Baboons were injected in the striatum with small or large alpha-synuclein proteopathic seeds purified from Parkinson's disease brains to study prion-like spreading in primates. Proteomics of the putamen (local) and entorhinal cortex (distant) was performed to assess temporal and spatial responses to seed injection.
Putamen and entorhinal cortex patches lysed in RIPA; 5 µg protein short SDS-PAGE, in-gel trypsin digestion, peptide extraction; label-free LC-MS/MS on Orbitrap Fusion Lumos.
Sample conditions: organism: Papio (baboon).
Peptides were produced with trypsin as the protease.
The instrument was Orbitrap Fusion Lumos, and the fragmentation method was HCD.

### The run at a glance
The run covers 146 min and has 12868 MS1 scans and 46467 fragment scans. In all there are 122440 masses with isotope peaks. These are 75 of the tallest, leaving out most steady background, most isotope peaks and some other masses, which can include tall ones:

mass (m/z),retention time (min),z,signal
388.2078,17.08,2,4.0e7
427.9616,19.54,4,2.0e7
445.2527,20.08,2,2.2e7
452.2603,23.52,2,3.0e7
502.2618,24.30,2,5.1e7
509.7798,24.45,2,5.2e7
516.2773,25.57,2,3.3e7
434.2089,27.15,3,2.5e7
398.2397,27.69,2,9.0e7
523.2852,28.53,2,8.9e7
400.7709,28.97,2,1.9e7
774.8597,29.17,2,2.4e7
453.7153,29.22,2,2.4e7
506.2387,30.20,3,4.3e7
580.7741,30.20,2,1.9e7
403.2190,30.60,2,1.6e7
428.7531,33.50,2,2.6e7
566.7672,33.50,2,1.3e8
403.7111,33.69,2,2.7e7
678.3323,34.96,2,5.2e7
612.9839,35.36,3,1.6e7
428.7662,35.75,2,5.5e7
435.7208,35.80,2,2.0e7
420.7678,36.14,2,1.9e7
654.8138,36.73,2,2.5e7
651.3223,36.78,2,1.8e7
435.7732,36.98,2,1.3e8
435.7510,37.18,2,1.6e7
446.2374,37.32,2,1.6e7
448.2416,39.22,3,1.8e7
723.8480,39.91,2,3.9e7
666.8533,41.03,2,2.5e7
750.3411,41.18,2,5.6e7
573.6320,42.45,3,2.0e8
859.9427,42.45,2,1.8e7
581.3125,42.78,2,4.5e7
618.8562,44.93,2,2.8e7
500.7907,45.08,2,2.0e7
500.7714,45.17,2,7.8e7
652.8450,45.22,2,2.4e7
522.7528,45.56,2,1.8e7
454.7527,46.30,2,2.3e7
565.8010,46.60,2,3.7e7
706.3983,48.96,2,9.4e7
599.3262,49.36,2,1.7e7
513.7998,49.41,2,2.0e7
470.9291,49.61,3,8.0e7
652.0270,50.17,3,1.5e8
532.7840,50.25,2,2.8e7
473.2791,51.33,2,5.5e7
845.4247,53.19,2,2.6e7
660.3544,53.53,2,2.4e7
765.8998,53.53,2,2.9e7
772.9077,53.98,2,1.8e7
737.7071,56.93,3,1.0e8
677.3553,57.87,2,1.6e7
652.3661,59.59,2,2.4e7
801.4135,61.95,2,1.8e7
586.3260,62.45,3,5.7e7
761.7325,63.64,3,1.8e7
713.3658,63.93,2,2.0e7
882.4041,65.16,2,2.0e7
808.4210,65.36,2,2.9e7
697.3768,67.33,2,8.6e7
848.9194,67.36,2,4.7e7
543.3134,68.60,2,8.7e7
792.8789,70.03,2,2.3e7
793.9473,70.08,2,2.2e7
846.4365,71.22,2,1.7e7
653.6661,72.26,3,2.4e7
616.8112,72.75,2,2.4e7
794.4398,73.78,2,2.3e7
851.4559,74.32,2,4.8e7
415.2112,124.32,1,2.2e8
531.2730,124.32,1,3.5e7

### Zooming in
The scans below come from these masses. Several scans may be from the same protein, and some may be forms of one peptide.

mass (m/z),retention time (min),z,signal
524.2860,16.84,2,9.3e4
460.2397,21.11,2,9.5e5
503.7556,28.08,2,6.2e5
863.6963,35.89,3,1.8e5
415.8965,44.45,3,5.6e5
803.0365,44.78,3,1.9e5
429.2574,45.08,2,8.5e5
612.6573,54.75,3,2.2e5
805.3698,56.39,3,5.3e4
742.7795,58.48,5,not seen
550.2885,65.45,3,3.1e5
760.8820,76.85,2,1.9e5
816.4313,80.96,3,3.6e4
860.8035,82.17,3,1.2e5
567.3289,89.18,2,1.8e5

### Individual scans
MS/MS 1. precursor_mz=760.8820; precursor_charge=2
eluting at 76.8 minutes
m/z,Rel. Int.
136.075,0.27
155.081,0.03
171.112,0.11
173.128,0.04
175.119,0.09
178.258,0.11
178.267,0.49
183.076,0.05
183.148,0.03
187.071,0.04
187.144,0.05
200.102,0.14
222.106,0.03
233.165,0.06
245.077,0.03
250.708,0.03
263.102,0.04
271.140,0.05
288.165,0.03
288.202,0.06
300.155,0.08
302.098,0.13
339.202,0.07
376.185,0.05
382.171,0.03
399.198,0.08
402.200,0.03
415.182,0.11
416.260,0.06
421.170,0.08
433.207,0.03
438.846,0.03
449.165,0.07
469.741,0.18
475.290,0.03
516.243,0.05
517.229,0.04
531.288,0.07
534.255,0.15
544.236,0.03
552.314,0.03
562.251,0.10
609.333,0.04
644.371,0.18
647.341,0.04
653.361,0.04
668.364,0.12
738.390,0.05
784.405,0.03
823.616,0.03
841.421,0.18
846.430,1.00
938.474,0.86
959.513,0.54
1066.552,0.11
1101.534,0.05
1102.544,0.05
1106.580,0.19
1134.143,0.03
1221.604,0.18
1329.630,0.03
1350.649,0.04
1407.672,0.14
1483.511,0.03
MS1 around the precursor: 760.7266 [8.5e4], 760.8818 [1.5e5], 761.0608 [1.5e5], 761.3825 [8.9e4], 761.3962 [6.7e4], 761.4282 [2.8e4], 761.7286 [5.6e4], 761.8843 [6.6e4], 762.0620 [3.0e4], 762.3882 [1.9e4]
Marked peaks: y1 at 175.119 | y2 at 288.202 | y3 at 416.260 | y4 at 531.288 | y5 at 644.371 | y7 at 846.430 | y8 at 959.513 | y9 at 1106.580 | y10 at 1221.604 | y11 at 1350.649 | y12 at 1407.672 | b2 at 171.112 | b3 at 300.155 | b4 at 415.182 | b5 at 562.251 | b5-H2O at 544.236 | a5 at 534.255 | GE internal at 187.071 | ED internal at 245.077 | DF internal at 263.102 | GED internal at 302.098 | DFI internal at 376.185 | GEDF internal at 449.165
Call: IGEDFISDLDQLR
Estimated probability: 99%
Close rivals: n/a
Protein: Alpha-1,4 glucan phosphorylase (PYGM, B0CM64, Papio anubis)
Likely co-fragmented peptide: AQAQPIQLTDLYPGMTYTLR/3 at m/z 760.73, with b2 at 200.102 | b3 at 271.140 | b4 at 399.198 | y4 at 552.314 | b6 at 609.333 | y5 at 653.361 | y6 at 784.405 | y7 at 841.421 | y8 at 938.474 | b10 at 1066.552 | y9 at 1101.534

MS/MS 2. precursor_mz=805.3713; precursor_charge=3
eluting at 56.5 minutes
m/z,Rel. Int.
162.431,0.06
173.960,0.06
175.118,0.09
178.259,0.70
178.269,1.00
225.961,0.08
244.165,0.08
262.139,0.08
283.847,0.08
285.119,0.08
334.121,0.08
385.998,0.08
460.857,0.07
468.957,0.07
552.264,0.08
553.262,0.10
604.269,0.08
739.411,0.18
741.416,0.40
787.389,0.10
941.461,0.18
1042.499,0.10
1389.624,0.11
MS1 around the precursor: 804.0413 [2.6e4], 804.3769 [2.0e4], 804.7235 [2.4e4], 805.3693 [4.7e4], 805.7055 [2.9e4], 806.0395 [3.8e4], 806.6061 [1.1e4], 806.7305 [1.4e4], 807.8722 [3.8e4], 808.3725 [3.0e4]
Marked peaks: y2 at 262.139 | y4 at 553.262 | y8 at 941.461 | y9 at 1042.499 | y12 at 1389.624 | b3-H2O at 285.119
Call: QSSPDQVSPVSEMTSTSLYQDK
Estimated probability: 60%
Close rivals: n/a
Protein: Microtubule associated protein 1B (MAP1B, A0A096NBM8, Papio anubis), if the peptide is right

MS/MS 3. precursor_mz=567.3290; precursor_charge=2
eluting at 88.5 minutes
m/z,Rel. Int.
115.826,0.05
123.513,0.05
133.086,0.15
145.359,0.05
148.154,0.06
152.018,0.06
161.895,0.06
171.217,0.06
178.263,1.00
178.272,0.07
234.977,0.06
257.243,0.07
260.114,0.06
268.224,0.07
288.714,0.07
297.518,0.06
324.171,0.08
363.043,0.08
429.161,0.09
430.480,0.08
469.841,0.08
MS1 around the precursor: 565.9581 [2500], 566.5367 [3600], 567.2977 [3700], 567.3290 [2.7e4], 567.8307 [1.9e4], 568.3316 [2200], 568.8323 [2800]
Marked peaks: none made
Call: no peptide assigned

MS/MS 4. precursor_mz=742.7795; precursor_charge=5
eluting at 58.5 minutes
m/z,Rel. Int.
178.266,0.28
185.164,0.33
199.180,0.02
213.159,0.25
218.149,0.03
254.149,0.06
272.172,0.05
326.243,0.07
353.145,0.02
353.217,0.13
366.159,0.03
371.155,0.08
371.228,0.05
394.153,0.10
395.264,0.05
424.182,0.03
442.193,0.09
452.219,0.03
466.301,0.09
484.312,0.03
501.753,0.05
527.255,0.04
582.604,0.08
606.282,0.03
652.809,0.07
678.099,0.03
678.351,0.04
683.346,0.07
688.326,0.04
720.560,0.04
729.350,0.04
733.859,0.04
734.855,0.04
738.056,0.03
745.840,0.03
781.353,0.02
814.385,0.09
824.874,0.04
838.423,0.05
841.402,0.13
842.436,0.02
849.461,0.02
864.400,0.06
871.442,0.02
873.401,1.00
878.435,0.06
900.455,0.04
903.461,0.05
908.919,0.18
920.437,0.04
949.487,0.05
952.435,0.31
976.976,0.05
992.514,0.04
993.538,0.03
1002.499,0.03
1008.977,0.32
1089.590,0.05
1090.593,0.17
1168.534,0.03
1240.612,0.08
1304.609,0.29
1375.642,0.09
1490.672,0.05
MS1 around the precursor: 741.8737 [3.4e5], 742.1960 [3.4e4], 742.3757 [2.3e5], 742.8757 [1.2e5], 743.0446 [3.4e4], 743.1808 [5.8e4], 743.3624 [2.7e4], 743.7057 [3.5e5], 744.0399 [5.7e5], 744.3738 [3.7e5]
Marked peaks: y2 at 272.172 | y8 at 949.487 | y15++ at 849.461 | y25+++ at 903.461 | b8++ at 452.219 | b9 at 1002.499 | b9++ at 501.753 | b25+++ at 878.435
Call: LPNQTHPDVPVGDESQAQVLHVVGDKPAFSFQPR
Estimated probability: 60%
Close rivals: n/a
Protein: Serine--tRNA ligase, mitochondrial (SARS2, A0A2I3M5A6, Papio anubis), if the peptide is right

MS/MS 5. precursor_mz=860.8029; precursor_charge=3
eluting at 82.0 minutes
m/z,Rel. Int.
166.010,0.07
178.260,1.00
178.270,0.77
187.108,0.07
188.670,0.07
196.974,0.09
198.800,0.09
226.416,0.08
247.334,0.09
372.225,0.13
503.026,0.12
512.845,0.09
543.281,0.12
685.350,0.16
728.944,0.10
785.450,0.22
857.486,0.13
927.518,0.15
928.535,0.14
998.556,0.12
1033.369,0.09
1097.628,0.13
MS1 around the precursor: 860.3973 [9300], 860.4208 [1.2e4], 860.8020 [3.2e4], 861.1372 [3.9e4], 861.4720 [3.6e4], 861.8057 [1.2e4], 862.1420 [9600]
Marked peaks: y4 at 372.225 | y9 at 785.450 | y11 at 927.518 | y12 at 998.556 | y13 at 1097.628 | b6 at 543.281 | b8 at 685.350
Call: ATEAVAAAVGTGAATAAVVAAAGIAATGPAK
Estimated probability: 60%
Close rivals: n/a
Protein: Microtubule associated protein 1B (MAP1B, A0A096NBM8, Papio anubis), if the peptide is right

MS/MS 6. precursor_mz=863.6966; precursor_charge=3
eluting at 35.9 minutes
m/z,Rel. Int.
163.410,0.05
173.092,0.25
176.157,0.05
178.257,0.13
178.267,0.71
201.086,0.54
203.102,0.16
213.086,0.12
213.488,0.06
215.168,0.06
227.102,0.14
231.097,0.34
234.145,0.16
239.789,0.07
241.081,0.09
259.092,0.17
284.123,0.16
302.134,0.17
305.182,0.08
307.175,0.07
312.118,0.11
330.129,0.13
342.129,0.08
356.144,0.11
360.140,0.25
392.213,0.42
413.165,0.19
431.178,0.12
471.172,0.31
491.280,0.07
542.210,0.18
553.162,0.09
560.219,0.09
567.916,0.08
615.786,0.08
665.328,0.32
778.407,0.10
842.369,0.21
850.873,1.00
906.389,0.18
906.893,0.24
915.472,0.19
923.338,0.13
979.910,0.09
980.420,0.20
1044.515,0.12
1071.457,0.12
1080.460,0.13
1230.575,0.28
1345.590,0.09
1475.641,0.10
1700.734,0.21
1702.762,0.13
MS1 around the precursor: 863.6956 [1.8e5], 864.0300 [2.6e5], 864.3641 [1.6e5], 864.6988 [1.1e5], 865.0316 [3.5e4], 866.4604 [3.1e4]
Marked peaks: y2 at 234.145 | y3 at 305.182 | y4 at 392.213 | y5 at 491.280 | y6 at 665.328 | y7 at 778.407 | y8 at 915.472 | y9 at 1044.515 | y11 at 1230.575 | y11++ at 615.786 | y12 at 1345.590 | y15 at 1700.734 | y15++ at 850.873 | y17++ at 979.910 | b2 at 201.086 | b3 at 302.134 | b4 at 431.178 | b5 at 560.219 | y15-NH3++ at 842.369 | y16-H2O++ at 906.389 | y16-NH3++ at 906.893 | y19-NH3++ at 1071.457 | b3-H2O at 284.123 | b4-H2O at 413.165 | b5-H2O at 542.210 | a2 at 173.092 | ET-CO internal at 203.102 | ET-H2O internal at 213.086 | EP internal at 227.102 | ET internal at 231.097 | EE-H2O internal at 241.081 | EE internal at 259.092 | EEA-H2O internal at 312.118 | EEA internal at 330.129 | ETE-H2O internal at 342.129 | EEP internal at 356.144 | ETE internal at 360.140 | PEED internal at 471.172
Call: AETEEAEEPEEDGEEHIC[+71.0371]VSASK
Estimated probability: 90%
Close rivals: n/a
Protein: Microtubule associated protein 1B (MAP1B, A0A096NBM8, Papio anubis)

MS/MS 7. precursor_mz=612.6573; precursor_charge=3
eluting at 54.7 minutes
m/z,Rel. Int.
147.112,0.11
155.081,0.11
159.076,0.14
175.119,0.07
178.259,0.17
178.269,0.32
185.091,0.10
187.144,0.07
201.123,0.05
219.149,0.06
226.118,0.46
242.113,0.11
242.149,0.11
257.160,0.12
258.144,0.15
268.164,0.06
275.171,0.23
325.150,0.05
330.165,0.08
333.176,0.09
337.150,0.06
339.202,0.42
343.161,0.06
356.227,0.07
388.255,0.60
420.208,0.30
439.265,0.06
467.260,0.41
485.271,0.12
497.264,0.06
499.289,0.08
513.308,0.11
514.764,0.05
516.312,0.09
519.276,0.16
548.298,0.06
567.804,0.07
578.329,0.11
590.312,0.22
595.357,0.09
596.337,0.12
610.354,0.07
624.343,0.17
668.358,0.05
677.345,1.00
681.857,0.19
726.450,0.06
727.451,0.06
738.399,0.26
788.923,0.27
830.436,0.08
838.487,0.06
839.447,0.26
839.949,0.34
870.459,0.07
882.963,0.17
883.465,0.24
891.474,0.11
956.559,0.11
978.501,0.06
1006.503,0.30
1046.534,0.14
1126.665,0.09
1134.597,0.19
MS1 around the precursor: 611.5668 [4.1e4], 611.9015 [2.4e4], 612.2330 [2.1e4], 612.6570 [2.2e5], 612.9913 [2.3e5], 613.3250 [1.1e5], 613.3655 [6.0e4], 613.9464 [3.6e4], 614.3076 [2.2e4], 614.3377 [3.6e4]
Marked peaks: y1 at 147.112 | y3 at 333.176 | y4 at 420.208 | y5 at 519.276 | y6 at 590.312 | y7 at 677.345 | y9 at 891.474 | y10 at 1006.503 | y11 at 1134.597 | y11++ at 567.804 | y12++ at 624.343 | y13++ at 681.857 | y14++ at 738.399 | y15++ at 788.923 | y16++ at 839.447 | y17++ at 882.963 | b2 at 159.076 | b10 at 1046.534 | y2-H2O at 258.144 | y16-H2O++ at 830.436 | b3-H2O at 242.113 | b4-H2O at 343.161 | b10-H2O++ at 514.764 | IS internal at 201.123 | TLD internal at 330.165 | y16++ 13C at 839.949 | y17++ 13C at 883.465
Call: ASTTLDIKDTISAVSGEK
Estimated probability: 99%
Close rivals: n/a
Protein: Microtubule associated protein 1B (MAP1B, A0A096NBM8, Papio anubis)

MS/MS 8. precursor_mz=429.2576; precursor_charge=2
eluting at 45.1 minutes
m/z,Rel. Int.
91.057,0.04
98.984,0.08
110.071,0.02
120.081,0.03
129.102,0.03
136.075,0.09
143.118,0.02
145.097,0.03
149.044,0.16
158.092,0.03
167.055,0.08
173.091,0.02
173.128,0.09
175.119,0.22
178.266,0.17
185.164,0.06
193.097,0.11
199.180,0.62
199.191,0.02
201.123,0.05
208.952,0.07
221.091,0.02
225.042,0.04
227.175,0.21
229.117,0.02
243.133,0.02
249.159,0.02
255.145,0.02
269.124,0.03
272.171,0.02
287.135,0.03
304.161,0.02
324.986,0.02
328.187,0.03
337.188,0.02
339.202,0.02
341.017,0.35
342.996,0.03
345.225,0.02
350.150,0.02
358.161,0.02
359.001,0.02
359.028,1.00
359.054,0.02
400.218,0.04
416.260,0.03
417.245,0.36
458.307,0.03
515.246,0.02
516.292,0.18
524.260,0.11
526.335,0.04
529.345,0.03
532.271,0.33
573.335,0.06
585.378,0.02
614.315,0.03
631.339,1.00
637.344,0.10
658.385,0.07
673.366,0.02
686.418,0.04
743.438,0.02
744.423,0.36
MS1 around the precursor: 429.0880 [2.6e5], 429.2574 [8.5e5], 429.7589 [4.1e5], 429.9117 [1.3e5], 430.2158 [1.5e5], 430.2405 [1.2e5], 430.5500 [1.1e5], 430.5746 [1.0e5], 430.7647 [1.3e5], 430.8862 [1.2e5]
Marked peaks: y1 at 175.119 | y2 at 304.161 | y3 at 417.245 | y4 at 532.271 | y5 at 631.339 | y6 at 744.423 | b2 at 227.175 | y1-NH3 at 158.092 | y2-NH3 at 287.135 | y3-NH3 at 400.218 | y4-NH3 at 515.246 | y5-NH3 at 614.315 | a2 at 199.180 | DL-CO internal at 201.123 | DL internal at 229.117 | LE internal at 243.133 | LVD internal at 328.187 | DLE internal at 358.161
Call: ILVDLER
Estimated probability: 98%
Close rivals: n/a
Protein: Alpha-1,4 glucan phosphorylase (PYGM, B0CM64, Papio anubis)
Likely co-fragmented peptide: TAIDLIGR/2 at m/z 429.75, with b2 at 173.091 | y3 at 345.225 | y4 at 458.307 | y5 at 573.335 | y6 at 686.418

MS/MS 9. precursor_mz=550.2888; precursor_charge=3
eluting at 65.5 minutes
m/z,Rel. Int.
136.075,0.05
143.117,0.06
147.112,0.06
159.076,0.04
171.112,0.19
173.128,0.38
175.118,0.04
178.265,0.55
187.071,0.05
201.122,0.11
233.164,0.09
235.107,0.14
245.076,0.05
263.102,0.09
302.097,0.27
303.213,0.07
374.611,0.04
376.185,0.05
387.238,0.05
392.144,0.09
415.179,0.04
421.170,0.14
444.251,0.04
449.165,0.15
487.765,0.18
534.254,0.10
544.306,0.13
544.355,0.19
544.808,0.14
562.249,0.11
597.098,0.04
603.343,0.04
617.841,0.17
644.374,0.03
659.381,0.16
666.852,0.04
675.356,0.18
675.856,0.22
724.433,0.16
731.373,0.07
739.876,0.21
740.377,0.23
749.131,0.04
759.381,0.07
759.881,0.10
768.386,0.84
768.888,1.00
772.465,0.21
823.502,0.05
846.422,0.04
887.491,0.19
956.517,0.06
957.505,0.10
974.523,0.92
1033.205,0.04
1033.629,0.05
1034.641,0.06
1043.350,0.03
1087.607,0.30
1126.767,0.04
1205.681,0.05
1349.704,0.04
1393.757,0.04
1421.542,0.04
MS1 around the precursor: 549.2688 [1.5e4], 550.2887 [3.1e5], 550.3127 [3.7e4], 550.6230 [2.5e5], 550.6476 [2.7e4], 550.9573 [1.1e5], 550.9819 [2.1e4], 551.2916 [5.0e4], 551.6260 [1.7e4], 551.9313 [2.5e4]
Relative to scan 1, the neutral mass is about 128.10 Da heavier. Shared peaks include scan 1's b2, b4 and b5. Moved by the same mass: that scan's y1 to 303.213 (y2 here), y3 to 544.355 (y4 here), y4 to 659.381 (y5 here), y5 to 772.465 (y6 here), y7 to 974.523 (y8 here).
Marked peaks: y1 at 147.112 | y2 at 303.213 | y4 at 544.355 | y5 at 659.381 | y6 at 772.465 | y7 at 887.491 | y7++ at 444.251 | y8 at 974.523 | y8++ at 487.765 | y9 at 1087.607 | y9++ at 544.306 | y10++ at 617.841 | y11 at 1349.704 | y11++ at 675.356 | y12++ at 739.876 | y13++ at 768.386 | b2 at 171.112 | b4 at 415.179 | b5 at 562.249 | y8-H2O at 956.517 | y8-NH3 at 957.505 | y13-H2O++ at 759.381 | a2 at 143.117 | a5 at 534.254 | GE-CO internal at 159.076 | IS-CO internal at 173.128 | GE internal at 187.071 | IS internal at 201.122 | DF-CO internal at 235.107 | ED internal at 245.076 | DF internal at 263.102 | GED internal at 302.097 | DFI internal at 376.185 | EDF internal at 392.144 | GEDF internal at 449.165 | y9++ 13C at 544.808 | y11++ 13C at 675.856 | y12++ 13C at 740.377 | y13-H2O++ 13C at 759.881 | y13++ 13C at 768.888
Call: IGEDFISDLDQLRK
Estimated probability: 99%
Close rivals: n/a
Protein: Alpha-1,4 glucan phosphorylase (PYGM, B0CM64, Papio anubis)

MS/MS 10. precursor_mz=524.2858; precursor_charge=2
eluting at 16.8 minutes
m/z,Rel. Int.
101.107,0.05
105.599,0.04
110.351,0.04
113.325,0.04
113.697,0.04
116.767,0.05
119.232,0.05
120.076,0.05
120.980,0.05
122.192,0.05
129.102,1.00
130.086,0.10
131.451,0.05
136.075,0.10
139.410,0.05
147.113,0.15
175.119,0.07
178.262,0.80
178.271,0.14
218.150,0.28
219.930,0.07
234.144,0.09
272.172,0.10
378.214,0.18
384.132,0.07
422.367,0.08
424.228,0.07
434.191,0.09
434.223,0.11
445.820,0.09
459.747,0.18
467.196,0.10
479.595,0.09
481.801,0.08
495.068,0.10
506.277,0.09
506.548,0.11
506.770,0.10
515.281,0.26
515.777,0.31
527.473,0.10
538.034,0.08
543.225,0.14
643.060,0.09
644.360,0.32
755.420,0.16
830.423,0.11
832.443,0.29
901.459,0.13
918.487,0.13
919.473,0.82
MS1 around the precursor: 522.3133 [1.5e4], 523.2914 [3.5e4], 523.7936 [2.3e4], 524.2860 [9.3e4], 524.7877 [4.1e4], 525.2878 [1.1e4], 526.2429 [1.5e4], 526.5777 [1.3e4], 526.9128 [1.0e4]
Marked peaks: y1 at 147.113 | y2 at 218.150 | y4 at 434.223 | y6 at 644.360 | y8 at 832.443 | y9 at 919.473 | b8 at 830.423 | b9 at 901.459 | y1-H2O at 129.102 | y1-NH3 at 130.086 | a1 at 101.107 | prec-H2O++ at 515.281 | prec-NH3++ at 515.777
Call: KSSTPLSEAK
Estimated probability: 99%
Close rivals: n/a
Protein: Microtubule associated protein 1B (MAP1B, A0A096NBM8, Papio anubis)

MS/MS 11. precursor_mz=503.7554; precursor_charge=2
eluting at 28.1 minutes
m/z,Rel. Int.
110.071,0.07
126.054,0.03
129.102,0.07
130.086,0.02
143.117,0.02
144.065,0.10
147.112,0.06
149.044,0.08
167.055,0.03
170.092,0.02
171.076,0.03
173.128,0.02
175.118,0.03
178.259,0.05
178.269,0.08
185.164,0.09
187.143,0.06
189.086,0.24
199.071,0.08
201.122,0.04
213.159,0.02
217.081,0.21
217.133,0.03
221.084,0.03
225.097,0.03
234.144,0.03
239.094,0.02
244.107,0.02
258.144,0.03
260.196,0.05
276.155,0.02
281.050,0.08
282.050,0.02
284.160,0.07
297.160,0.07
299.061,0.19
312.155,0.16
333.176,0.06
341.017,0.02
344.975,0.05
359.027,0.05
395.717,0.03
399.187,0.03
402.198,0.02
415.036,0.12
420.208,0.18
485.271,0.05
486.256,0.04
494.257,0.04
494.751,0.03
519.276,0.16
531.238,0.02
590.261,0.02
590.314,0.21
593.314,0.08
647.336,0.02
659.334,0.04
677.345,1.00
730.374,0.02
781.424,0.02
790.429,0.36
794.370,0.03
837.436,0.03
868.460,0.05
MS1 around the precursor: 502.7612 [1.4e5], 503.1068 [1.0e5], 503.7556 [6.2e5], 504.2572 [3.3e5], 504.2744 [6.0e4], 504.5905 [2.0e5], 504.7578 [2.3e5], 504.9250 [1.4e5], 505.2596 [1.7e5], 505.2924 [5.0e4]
Relative to scan 7, this peptide measures about 829.45 Da lighter. Recurring here: scan 7's y1, y3, y4, y5, y6 and y7. Moved by the same mass: that scan's b10 to 217.081 (b2 here).
Marked peaks: y1 at 147.112 | y2 at 276.155 | y3 at 333.176 | y4 at 420.208 | y5 at 519.276 | y6 at 590.314 | y7 at 677.345 | y8 at 790.429 | y8++ at 395.717 | b2 at 217.081 | y1-H2O at 129.102 | y1-NH3 at 130.086 | y2-H2O at 258.144 | y4-H2O at 402.198 | y7-H2O at 659.334 | b2-H2O at 199.071 | b3-H2O at 312.155 | b4-H2O at 399.187 | a2 at 189.086 | prec-H2O++ at 494.751 | IS-CO internal at 173.128 | IS internal at 201.122
Call: DTISAVSGEK
Estimated probability: 99%
Close rivals: n/a
Protein: Microtubule associated protein 1B (MAP1B, A0A096NBM8, Papio anubis)

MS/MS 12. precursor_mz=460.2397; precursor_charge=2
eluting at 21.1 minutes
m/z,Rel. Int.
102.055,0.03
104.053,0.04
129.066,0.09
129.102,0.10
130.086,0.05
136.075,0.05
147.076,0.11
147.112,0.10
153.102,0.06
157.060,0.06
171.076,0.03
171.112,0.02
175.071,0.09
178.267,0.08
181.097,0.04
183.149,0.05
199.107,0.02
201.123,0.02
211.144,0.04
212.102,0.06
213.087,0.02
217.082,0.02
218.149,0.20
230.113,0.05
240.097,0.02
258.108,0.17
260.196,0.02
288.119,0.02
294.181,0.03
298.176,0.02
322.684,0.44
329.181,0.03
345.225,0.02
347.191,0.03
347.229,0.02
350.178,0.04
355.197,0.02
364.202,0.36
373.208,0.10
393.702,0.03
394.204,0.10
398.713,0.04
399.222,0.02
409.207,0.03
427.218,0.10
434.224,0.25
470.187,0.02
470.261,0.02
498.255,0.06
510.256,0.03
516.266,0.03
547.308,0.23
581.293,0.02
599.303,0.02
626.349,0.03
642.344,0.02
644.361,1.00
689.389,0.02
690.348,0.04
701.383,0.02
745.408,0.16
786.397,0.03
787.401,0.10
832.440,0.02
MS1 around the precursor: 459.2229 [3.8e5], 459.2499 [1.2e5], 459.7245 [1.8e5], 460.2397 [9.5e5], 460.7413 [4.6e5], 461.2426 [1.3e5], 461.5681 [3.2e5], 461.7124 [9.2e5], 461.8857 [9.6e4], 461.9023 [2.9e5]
Against scan 10, the neutral mass is about 128.09 Da lighter. Recurring here: that scan's y1, y2, y4, y6 and y8.
Marked peaks: y1 at 147.112 | y2 at 218.149 | y3 at 347.191 | y4 at 434.224 | y5 at 547.308 | y6 at 644.361 | y6++ at 322.684 | y7 at 745.408 | y7++ at 373.208 | y8 at 832.440 | b2 at 175.071 | y1-H2O at 129.102 | y1-NH3 at 130.086 | y2-NH3 at 201.123 | y3-H2O at 329.181 | y6-H2O at 626.349 | y7-H2O++ at 364.202 | b2-H2O at 157.060 | b3-H2O at 258.108 | a2 at 147.076 | TP-CO internal at 171.112 | TP-H2O internal at 181.097 | PL-CO internal at 183.149 | TP internal at 199.107 | PL internal at 211.144 | SE internal at 217.082 | SEA internal at 288.119 | PLS internal at 298.176 | STPL internal at 399.222 | PLSE internal at 427.218 | PLSEA internal at 498.255 | immonium E at 102.055
Call: SSTPLSEAK
Estimated probability: 99%
Close rivals: n/a
Protein: Microtubule associated protein 1B (MAP1B, A0A096NBM8, Papio anubis)

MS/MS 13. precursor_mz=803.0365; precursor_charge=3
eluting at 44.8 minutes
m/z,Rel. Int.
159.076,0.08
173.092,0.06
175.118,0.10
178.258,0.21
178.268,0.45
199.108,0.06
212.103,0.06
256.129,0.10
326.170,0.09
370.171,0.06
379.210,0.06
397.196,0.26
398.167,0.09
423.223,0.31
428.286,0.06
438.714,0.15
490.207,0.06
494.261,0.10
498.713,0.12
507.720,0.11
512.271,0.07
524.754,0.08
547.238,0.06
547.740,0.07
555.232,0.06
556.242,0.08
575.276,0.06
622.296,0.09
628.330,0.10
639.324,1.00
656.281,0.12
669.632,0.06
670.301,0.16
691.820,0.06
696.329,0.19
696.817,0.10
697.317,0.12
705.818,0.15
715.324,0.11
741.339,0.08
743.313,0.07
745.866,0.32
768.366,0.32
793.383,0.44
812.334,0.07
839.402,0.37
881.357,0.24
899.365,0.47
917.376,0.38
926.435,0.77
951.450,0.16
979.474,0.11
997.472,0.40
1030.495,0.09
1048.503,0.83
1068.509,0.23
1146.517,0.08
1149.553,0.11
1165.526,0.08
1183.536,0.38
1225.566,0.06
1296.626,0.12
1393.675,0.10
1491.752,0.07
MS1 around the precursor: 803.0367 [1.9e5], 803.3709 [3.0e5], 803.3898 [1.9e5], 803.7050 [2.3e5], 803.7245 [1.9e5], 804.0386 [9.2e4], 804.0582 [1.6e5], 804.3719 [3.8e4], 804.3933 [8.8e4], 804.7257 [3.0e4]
Marked peaks: y1 at 175.118 | y3 at 379.210 | y5 at 639.324 | y6 at 768.366 | y7 at 839.402 | y8 at 926.435 | y9 at 997.472 | y10 at 1068.509 | y11 at 1183.536 | y12 at 1296.626 | y13 at 1393.675 | y14++ at 745.866 | b2 at 173.092 | b5 at 555.232 | b6 at 656.281 | b7 at 743.313 | b9 at 917.376 | b10++ at 507.720 | b11++ at 556.242 | b13++ at 670.301 | b14++ at 705.818 | b15++ at 741.339 | y5-NH3 at 622.296 | y11-H2O at 1165.526 | b8-H2O at 812.334 | b9-H2O at 899.365 | b10-H2O++ at 498.713 | b11-H2O++ at 547.238 | b14-H2O++ at 696.817 | AS internal at 159.076 | PID internal at 326.170 | PPID internal at 423.223 | PPIDA internal at 494.261 | b11-H2O++ 13C at 547.740 | b14-H2O++ 13C at 697.317
Call: TAAC[+71.0371]HTSSSPPIDAASAEPYGFR
Estimated probability: 70%
Close rivals: n/a
Protein: Microtubule associated protein 1B (MAP1B, A0A096NBM8, Papio anubis), if the peptide is right

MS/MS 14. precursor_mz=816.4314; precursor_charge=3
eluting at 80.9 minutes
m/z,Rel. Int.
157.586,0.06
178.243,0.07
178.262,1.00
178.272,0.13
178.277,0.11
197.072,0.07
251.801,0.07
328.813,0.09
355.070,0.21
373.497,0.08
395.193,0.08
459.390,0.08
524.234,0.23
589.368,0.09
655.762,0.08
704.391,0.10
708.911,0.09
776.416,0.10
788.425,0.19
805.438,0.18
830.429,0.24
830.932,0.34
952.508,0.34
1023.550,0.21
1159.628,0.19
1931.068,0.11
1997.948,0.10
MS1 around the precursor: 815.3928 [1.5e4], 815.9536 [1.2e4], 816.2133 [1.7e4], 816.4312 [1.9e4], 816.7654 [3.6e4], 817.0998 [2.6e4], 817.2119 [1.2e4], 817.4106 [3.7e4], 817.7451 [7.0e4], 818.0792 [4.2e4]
Marked peaks: y5 at 589.368 | y6 at 704.391 | y7 at 805.438 | y8 at 952.508 | y9 at 1023.550 | y15++ at 830.429 | b8 at 788.425 | PPAE internal at 395.193 | PPAEE internal at 524.234 | y15++ 13C at 830.932
Call: FVATQAAVPPAEELAFTDSLITR
Estimated probability: 90%
Close rivals: n/a
Protein: Geranylgeranyl transferase type-2 subunit alpha (RABGGTA, A0A096NXB1, Papio anubis)

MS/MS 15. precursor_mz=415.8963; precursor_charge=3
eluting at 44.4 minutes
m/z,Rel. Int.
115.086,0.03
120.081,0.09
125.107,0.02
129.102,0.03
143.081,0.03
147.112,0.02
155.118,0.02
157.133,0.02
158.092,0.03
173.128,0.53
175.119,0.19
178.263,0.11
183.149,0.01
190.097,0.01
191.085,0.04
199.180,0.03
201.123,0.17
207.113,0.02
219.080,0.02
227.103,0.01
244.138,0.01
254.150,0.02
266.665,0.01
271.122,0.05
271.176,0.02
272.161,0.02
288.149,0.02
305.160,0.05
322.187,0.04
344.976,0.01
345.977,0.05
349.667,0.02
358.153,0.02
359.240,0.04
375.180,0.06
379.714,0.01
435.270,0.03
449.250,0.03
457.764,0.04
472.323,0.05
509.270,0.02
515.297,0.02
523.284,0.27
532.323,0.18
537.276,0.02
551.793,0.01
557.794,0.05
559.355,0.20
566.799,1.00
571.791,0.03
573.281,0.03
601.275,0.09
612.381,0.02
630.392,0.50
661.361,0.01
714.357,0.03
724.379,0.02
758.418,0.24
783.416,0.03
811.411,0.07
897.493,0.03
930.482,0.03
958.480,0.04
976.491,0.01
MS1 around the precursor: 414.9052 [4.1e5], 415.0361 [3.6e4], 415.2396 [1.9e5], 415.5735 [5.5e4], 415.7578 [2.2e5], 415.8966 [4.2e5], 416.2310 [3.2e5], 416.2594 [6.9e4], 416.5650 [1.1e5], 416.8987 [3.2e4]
Marked peaks: y1 at 175.119 | y2 at 322.187 | y3 at 435.270 | y4 at 532.323 | y4++ at 266.665 | y5 at 661.361 | y6 at 758.418 | y6++ at 379.714 | y7++ at 457.764 | y8++ at 523.284 | y9++ at 566.799 | b2 at 201.123 | b6 at 714.357 | b7 at 811.411 | y1-NH3 at 158.092 | y2-NH3 at 305.160 | y4-NH3 at 515.297 | y7-NH3 at 897.493 | y7-NH3++ at 449.250 | y9-H2O++ at 557.794 | a2 at 173.128 | a7 at 783.416 | SM-CO internal at 191.085 | SM internal at 219.080 | PE internal at 227.103 | MR internal at 288.149 | SMR internal at 375.180 | immonium F at 120.081
Call: LSMRPEPLFR
Estimated probability: 99%
Close rivals: n/a
Protein: Microtubule associated protein 1B (MAP1B, A0A096NBM8, Papio anubis)

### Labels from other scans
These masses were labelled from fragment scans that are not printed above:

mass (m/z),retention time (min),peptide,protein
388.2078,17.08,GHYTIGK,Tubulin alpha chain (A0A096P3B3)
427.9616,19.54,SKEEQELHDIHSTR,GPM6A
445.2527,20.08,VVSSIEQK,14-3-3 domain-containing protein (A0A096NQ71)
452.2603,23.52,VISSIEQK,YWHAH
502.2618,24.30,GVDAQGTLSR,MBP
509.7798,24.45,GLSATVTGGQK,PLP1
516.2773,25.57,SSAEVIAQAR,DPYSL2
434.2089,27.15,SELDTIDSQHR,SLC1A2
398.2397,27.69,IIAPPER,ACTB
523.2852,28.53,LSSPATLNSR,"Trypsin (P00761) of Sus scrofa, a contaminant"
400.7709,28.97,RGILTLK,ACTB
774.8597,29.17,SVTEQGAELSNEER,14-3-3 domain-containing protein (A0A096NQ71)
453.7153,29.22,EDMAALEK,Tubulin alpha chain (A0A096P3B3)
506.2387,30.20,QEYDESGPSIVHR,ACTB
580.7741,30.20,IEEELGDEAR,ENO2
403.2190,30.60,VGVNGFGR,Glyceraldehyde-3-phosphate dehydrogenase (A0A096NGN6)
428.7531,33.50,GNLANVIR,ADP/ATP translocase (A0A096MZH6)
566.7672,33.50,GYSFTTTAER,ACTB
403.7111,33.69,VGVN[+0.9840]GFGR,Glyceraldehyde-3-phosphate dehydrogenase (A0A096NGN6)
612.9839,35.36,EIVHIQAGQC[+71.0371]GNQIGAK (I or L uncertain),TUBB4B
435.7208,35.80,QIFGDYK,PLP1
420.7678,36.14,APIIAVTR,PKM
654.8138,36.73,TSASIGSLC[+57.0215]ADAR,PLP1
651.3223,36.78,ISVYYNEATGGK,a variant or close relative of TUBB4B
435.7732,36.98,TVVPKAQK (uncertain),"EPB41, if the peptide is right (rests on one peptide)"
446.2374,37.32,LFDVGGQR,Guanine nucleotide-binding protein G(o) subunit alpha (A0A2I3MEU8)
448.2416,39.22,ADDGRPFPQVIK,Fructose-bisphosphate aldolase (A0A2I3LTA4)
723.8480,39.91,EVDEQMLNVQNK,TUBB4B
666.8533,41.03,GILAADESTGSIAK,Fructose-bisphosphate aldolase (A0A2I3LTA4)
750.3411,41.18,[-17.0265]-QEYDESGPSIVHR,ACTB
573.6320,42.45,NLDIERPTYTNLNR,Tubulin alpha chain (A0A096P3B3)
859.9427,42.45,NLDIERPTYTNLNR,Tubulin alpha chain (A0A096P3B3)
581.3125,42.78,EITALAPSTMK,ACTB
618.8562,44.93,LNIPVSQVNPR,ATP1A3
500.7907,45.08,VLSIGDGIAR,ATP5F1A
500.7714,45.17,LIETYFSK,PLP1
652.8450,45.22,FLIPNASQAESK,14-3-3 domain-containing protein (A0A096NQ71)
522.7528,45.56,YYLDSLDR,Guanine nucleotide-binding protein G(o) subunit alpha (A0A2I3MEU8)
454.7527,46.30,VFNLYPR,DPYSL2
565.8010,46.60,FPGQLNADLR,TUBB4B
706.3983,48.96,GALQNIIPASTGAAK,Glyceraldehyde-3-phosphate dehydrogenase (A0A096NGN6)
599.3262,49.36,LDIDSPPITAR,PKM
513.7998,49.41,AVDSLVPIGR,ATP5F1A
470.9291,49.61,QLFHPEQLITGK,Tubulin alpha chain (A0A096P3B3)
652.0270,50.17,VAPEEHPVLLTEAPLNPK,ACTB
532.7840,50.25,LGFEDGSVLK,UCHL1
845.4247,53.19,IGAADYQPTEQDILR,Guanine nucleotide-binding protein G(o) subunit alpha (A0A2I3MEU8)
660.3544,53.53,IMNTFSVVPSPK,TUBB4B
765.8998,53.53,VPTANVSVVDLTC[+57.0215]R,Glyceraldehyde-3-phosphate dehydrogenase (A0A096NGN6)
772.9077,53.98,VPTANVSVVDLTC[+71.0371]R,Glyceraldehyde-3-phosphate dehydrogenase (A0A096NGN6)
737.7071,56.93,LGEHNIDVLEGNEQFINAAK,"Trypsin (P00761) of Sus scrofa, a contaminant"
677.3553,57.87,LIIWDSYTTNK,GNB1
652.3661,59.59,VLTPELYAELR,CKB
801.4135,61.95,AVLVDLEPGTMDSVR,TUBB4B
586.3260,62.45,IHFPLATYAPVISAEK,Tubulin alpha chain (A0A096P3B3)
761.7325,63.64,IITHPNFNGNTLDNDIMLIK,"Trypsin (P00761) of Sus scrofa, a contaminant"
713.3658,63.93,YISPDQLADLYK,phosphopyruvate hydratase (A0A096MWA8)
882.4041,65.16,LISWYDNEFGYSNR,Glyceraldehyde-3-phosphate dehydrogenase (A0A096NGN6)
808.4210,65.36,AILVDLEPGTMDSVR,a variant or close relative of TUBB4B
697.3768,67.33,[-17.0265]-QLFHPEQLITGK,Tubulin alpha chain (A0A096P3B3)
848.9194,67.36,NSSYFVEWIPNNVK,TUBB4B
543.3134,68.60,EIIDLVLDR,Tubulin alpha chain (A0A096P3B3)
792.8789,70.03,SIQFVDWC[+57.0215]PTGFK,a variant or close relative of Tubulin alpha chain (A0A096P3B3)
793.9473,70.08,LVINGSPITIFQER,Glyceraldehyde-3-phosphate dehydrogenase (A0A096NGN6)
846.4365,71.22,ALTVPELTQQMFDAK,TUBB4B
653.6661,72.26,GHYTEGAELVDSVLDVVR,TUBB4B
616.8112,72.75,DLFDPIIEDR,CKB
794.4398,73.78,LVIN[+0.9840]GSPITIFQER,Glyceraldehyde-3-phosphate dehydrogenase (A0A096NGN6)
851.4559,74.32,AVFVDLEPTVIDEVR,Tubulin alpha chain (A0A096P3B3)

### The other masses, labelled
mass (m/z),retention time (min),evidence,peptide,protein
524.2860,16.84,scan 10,KSSTPLSEAK,MAP1B
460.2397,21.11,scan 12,SSTPLSEAK,MAP1B
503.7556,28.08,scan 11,DTISAVSGEK,MAP1B
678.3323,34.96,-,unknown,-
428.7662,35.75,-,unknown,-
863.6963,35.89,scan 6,AETEEAEEPEEDGEEHIC[+71.0371]VSASK,MAP1B
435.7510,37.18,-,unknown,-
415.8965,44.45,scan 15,LSMRPEPLFR,MAP1B
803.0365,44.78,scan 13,TAAC[+71.0371]HTSSSPPIDAASAEPYGFR (uncertain),"MAP1B, if the peptide is right"
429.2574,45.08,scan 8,ILVDLER,PYGM
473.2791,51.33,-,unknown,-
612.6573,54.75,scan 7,ASTTLDIKDTISAVSGEK,MAP1B
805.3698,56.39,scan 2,QSSPDQVSPVSEMTSTSLYQDK (uncertain),"MAP1B, if the peptide is right"
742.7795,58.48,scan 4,LPNQTHPDVPVGDESQAQVLHVVGDKPAFSFQPR (uncertain),"SARS2, if the peptide is right"
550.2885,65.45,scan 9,IGEDFISDLDQLRK,PYGM
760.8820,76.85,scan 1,IGEDFISDLDQLR,PYGM
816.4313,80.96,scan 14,FVATQAAVPPAEELAFTDSLITR,RABGGTA
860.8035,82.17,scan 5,ATEAVAAAVGTGAATAAVVAAAGIAATGPAK (uncertain),"MAP1B, if the peptide is right"
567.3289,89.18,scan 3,unknown,-
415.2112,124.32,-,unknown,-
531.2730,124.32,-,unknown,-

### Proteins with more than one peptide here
- Scans 1, 8 and 9: 3 peptides of Alpha-1,4 glucan phosphorylase (PYGM, B0CM64, Papio anubis). These scans cover residues 353-359 and 508-521 of its 842 residues.
- Scans 6, 7, 10, 11, 12 and 15: 6 peptides of Microtubule associated protein 1B (MAP1B, A0A096NBM8, Papio anubis). These scans cover residues 507-516, 857-866, 1062-1084 and 1349-1366 of its 2584 residues. Scans 2, 5 and 13 may belong here too.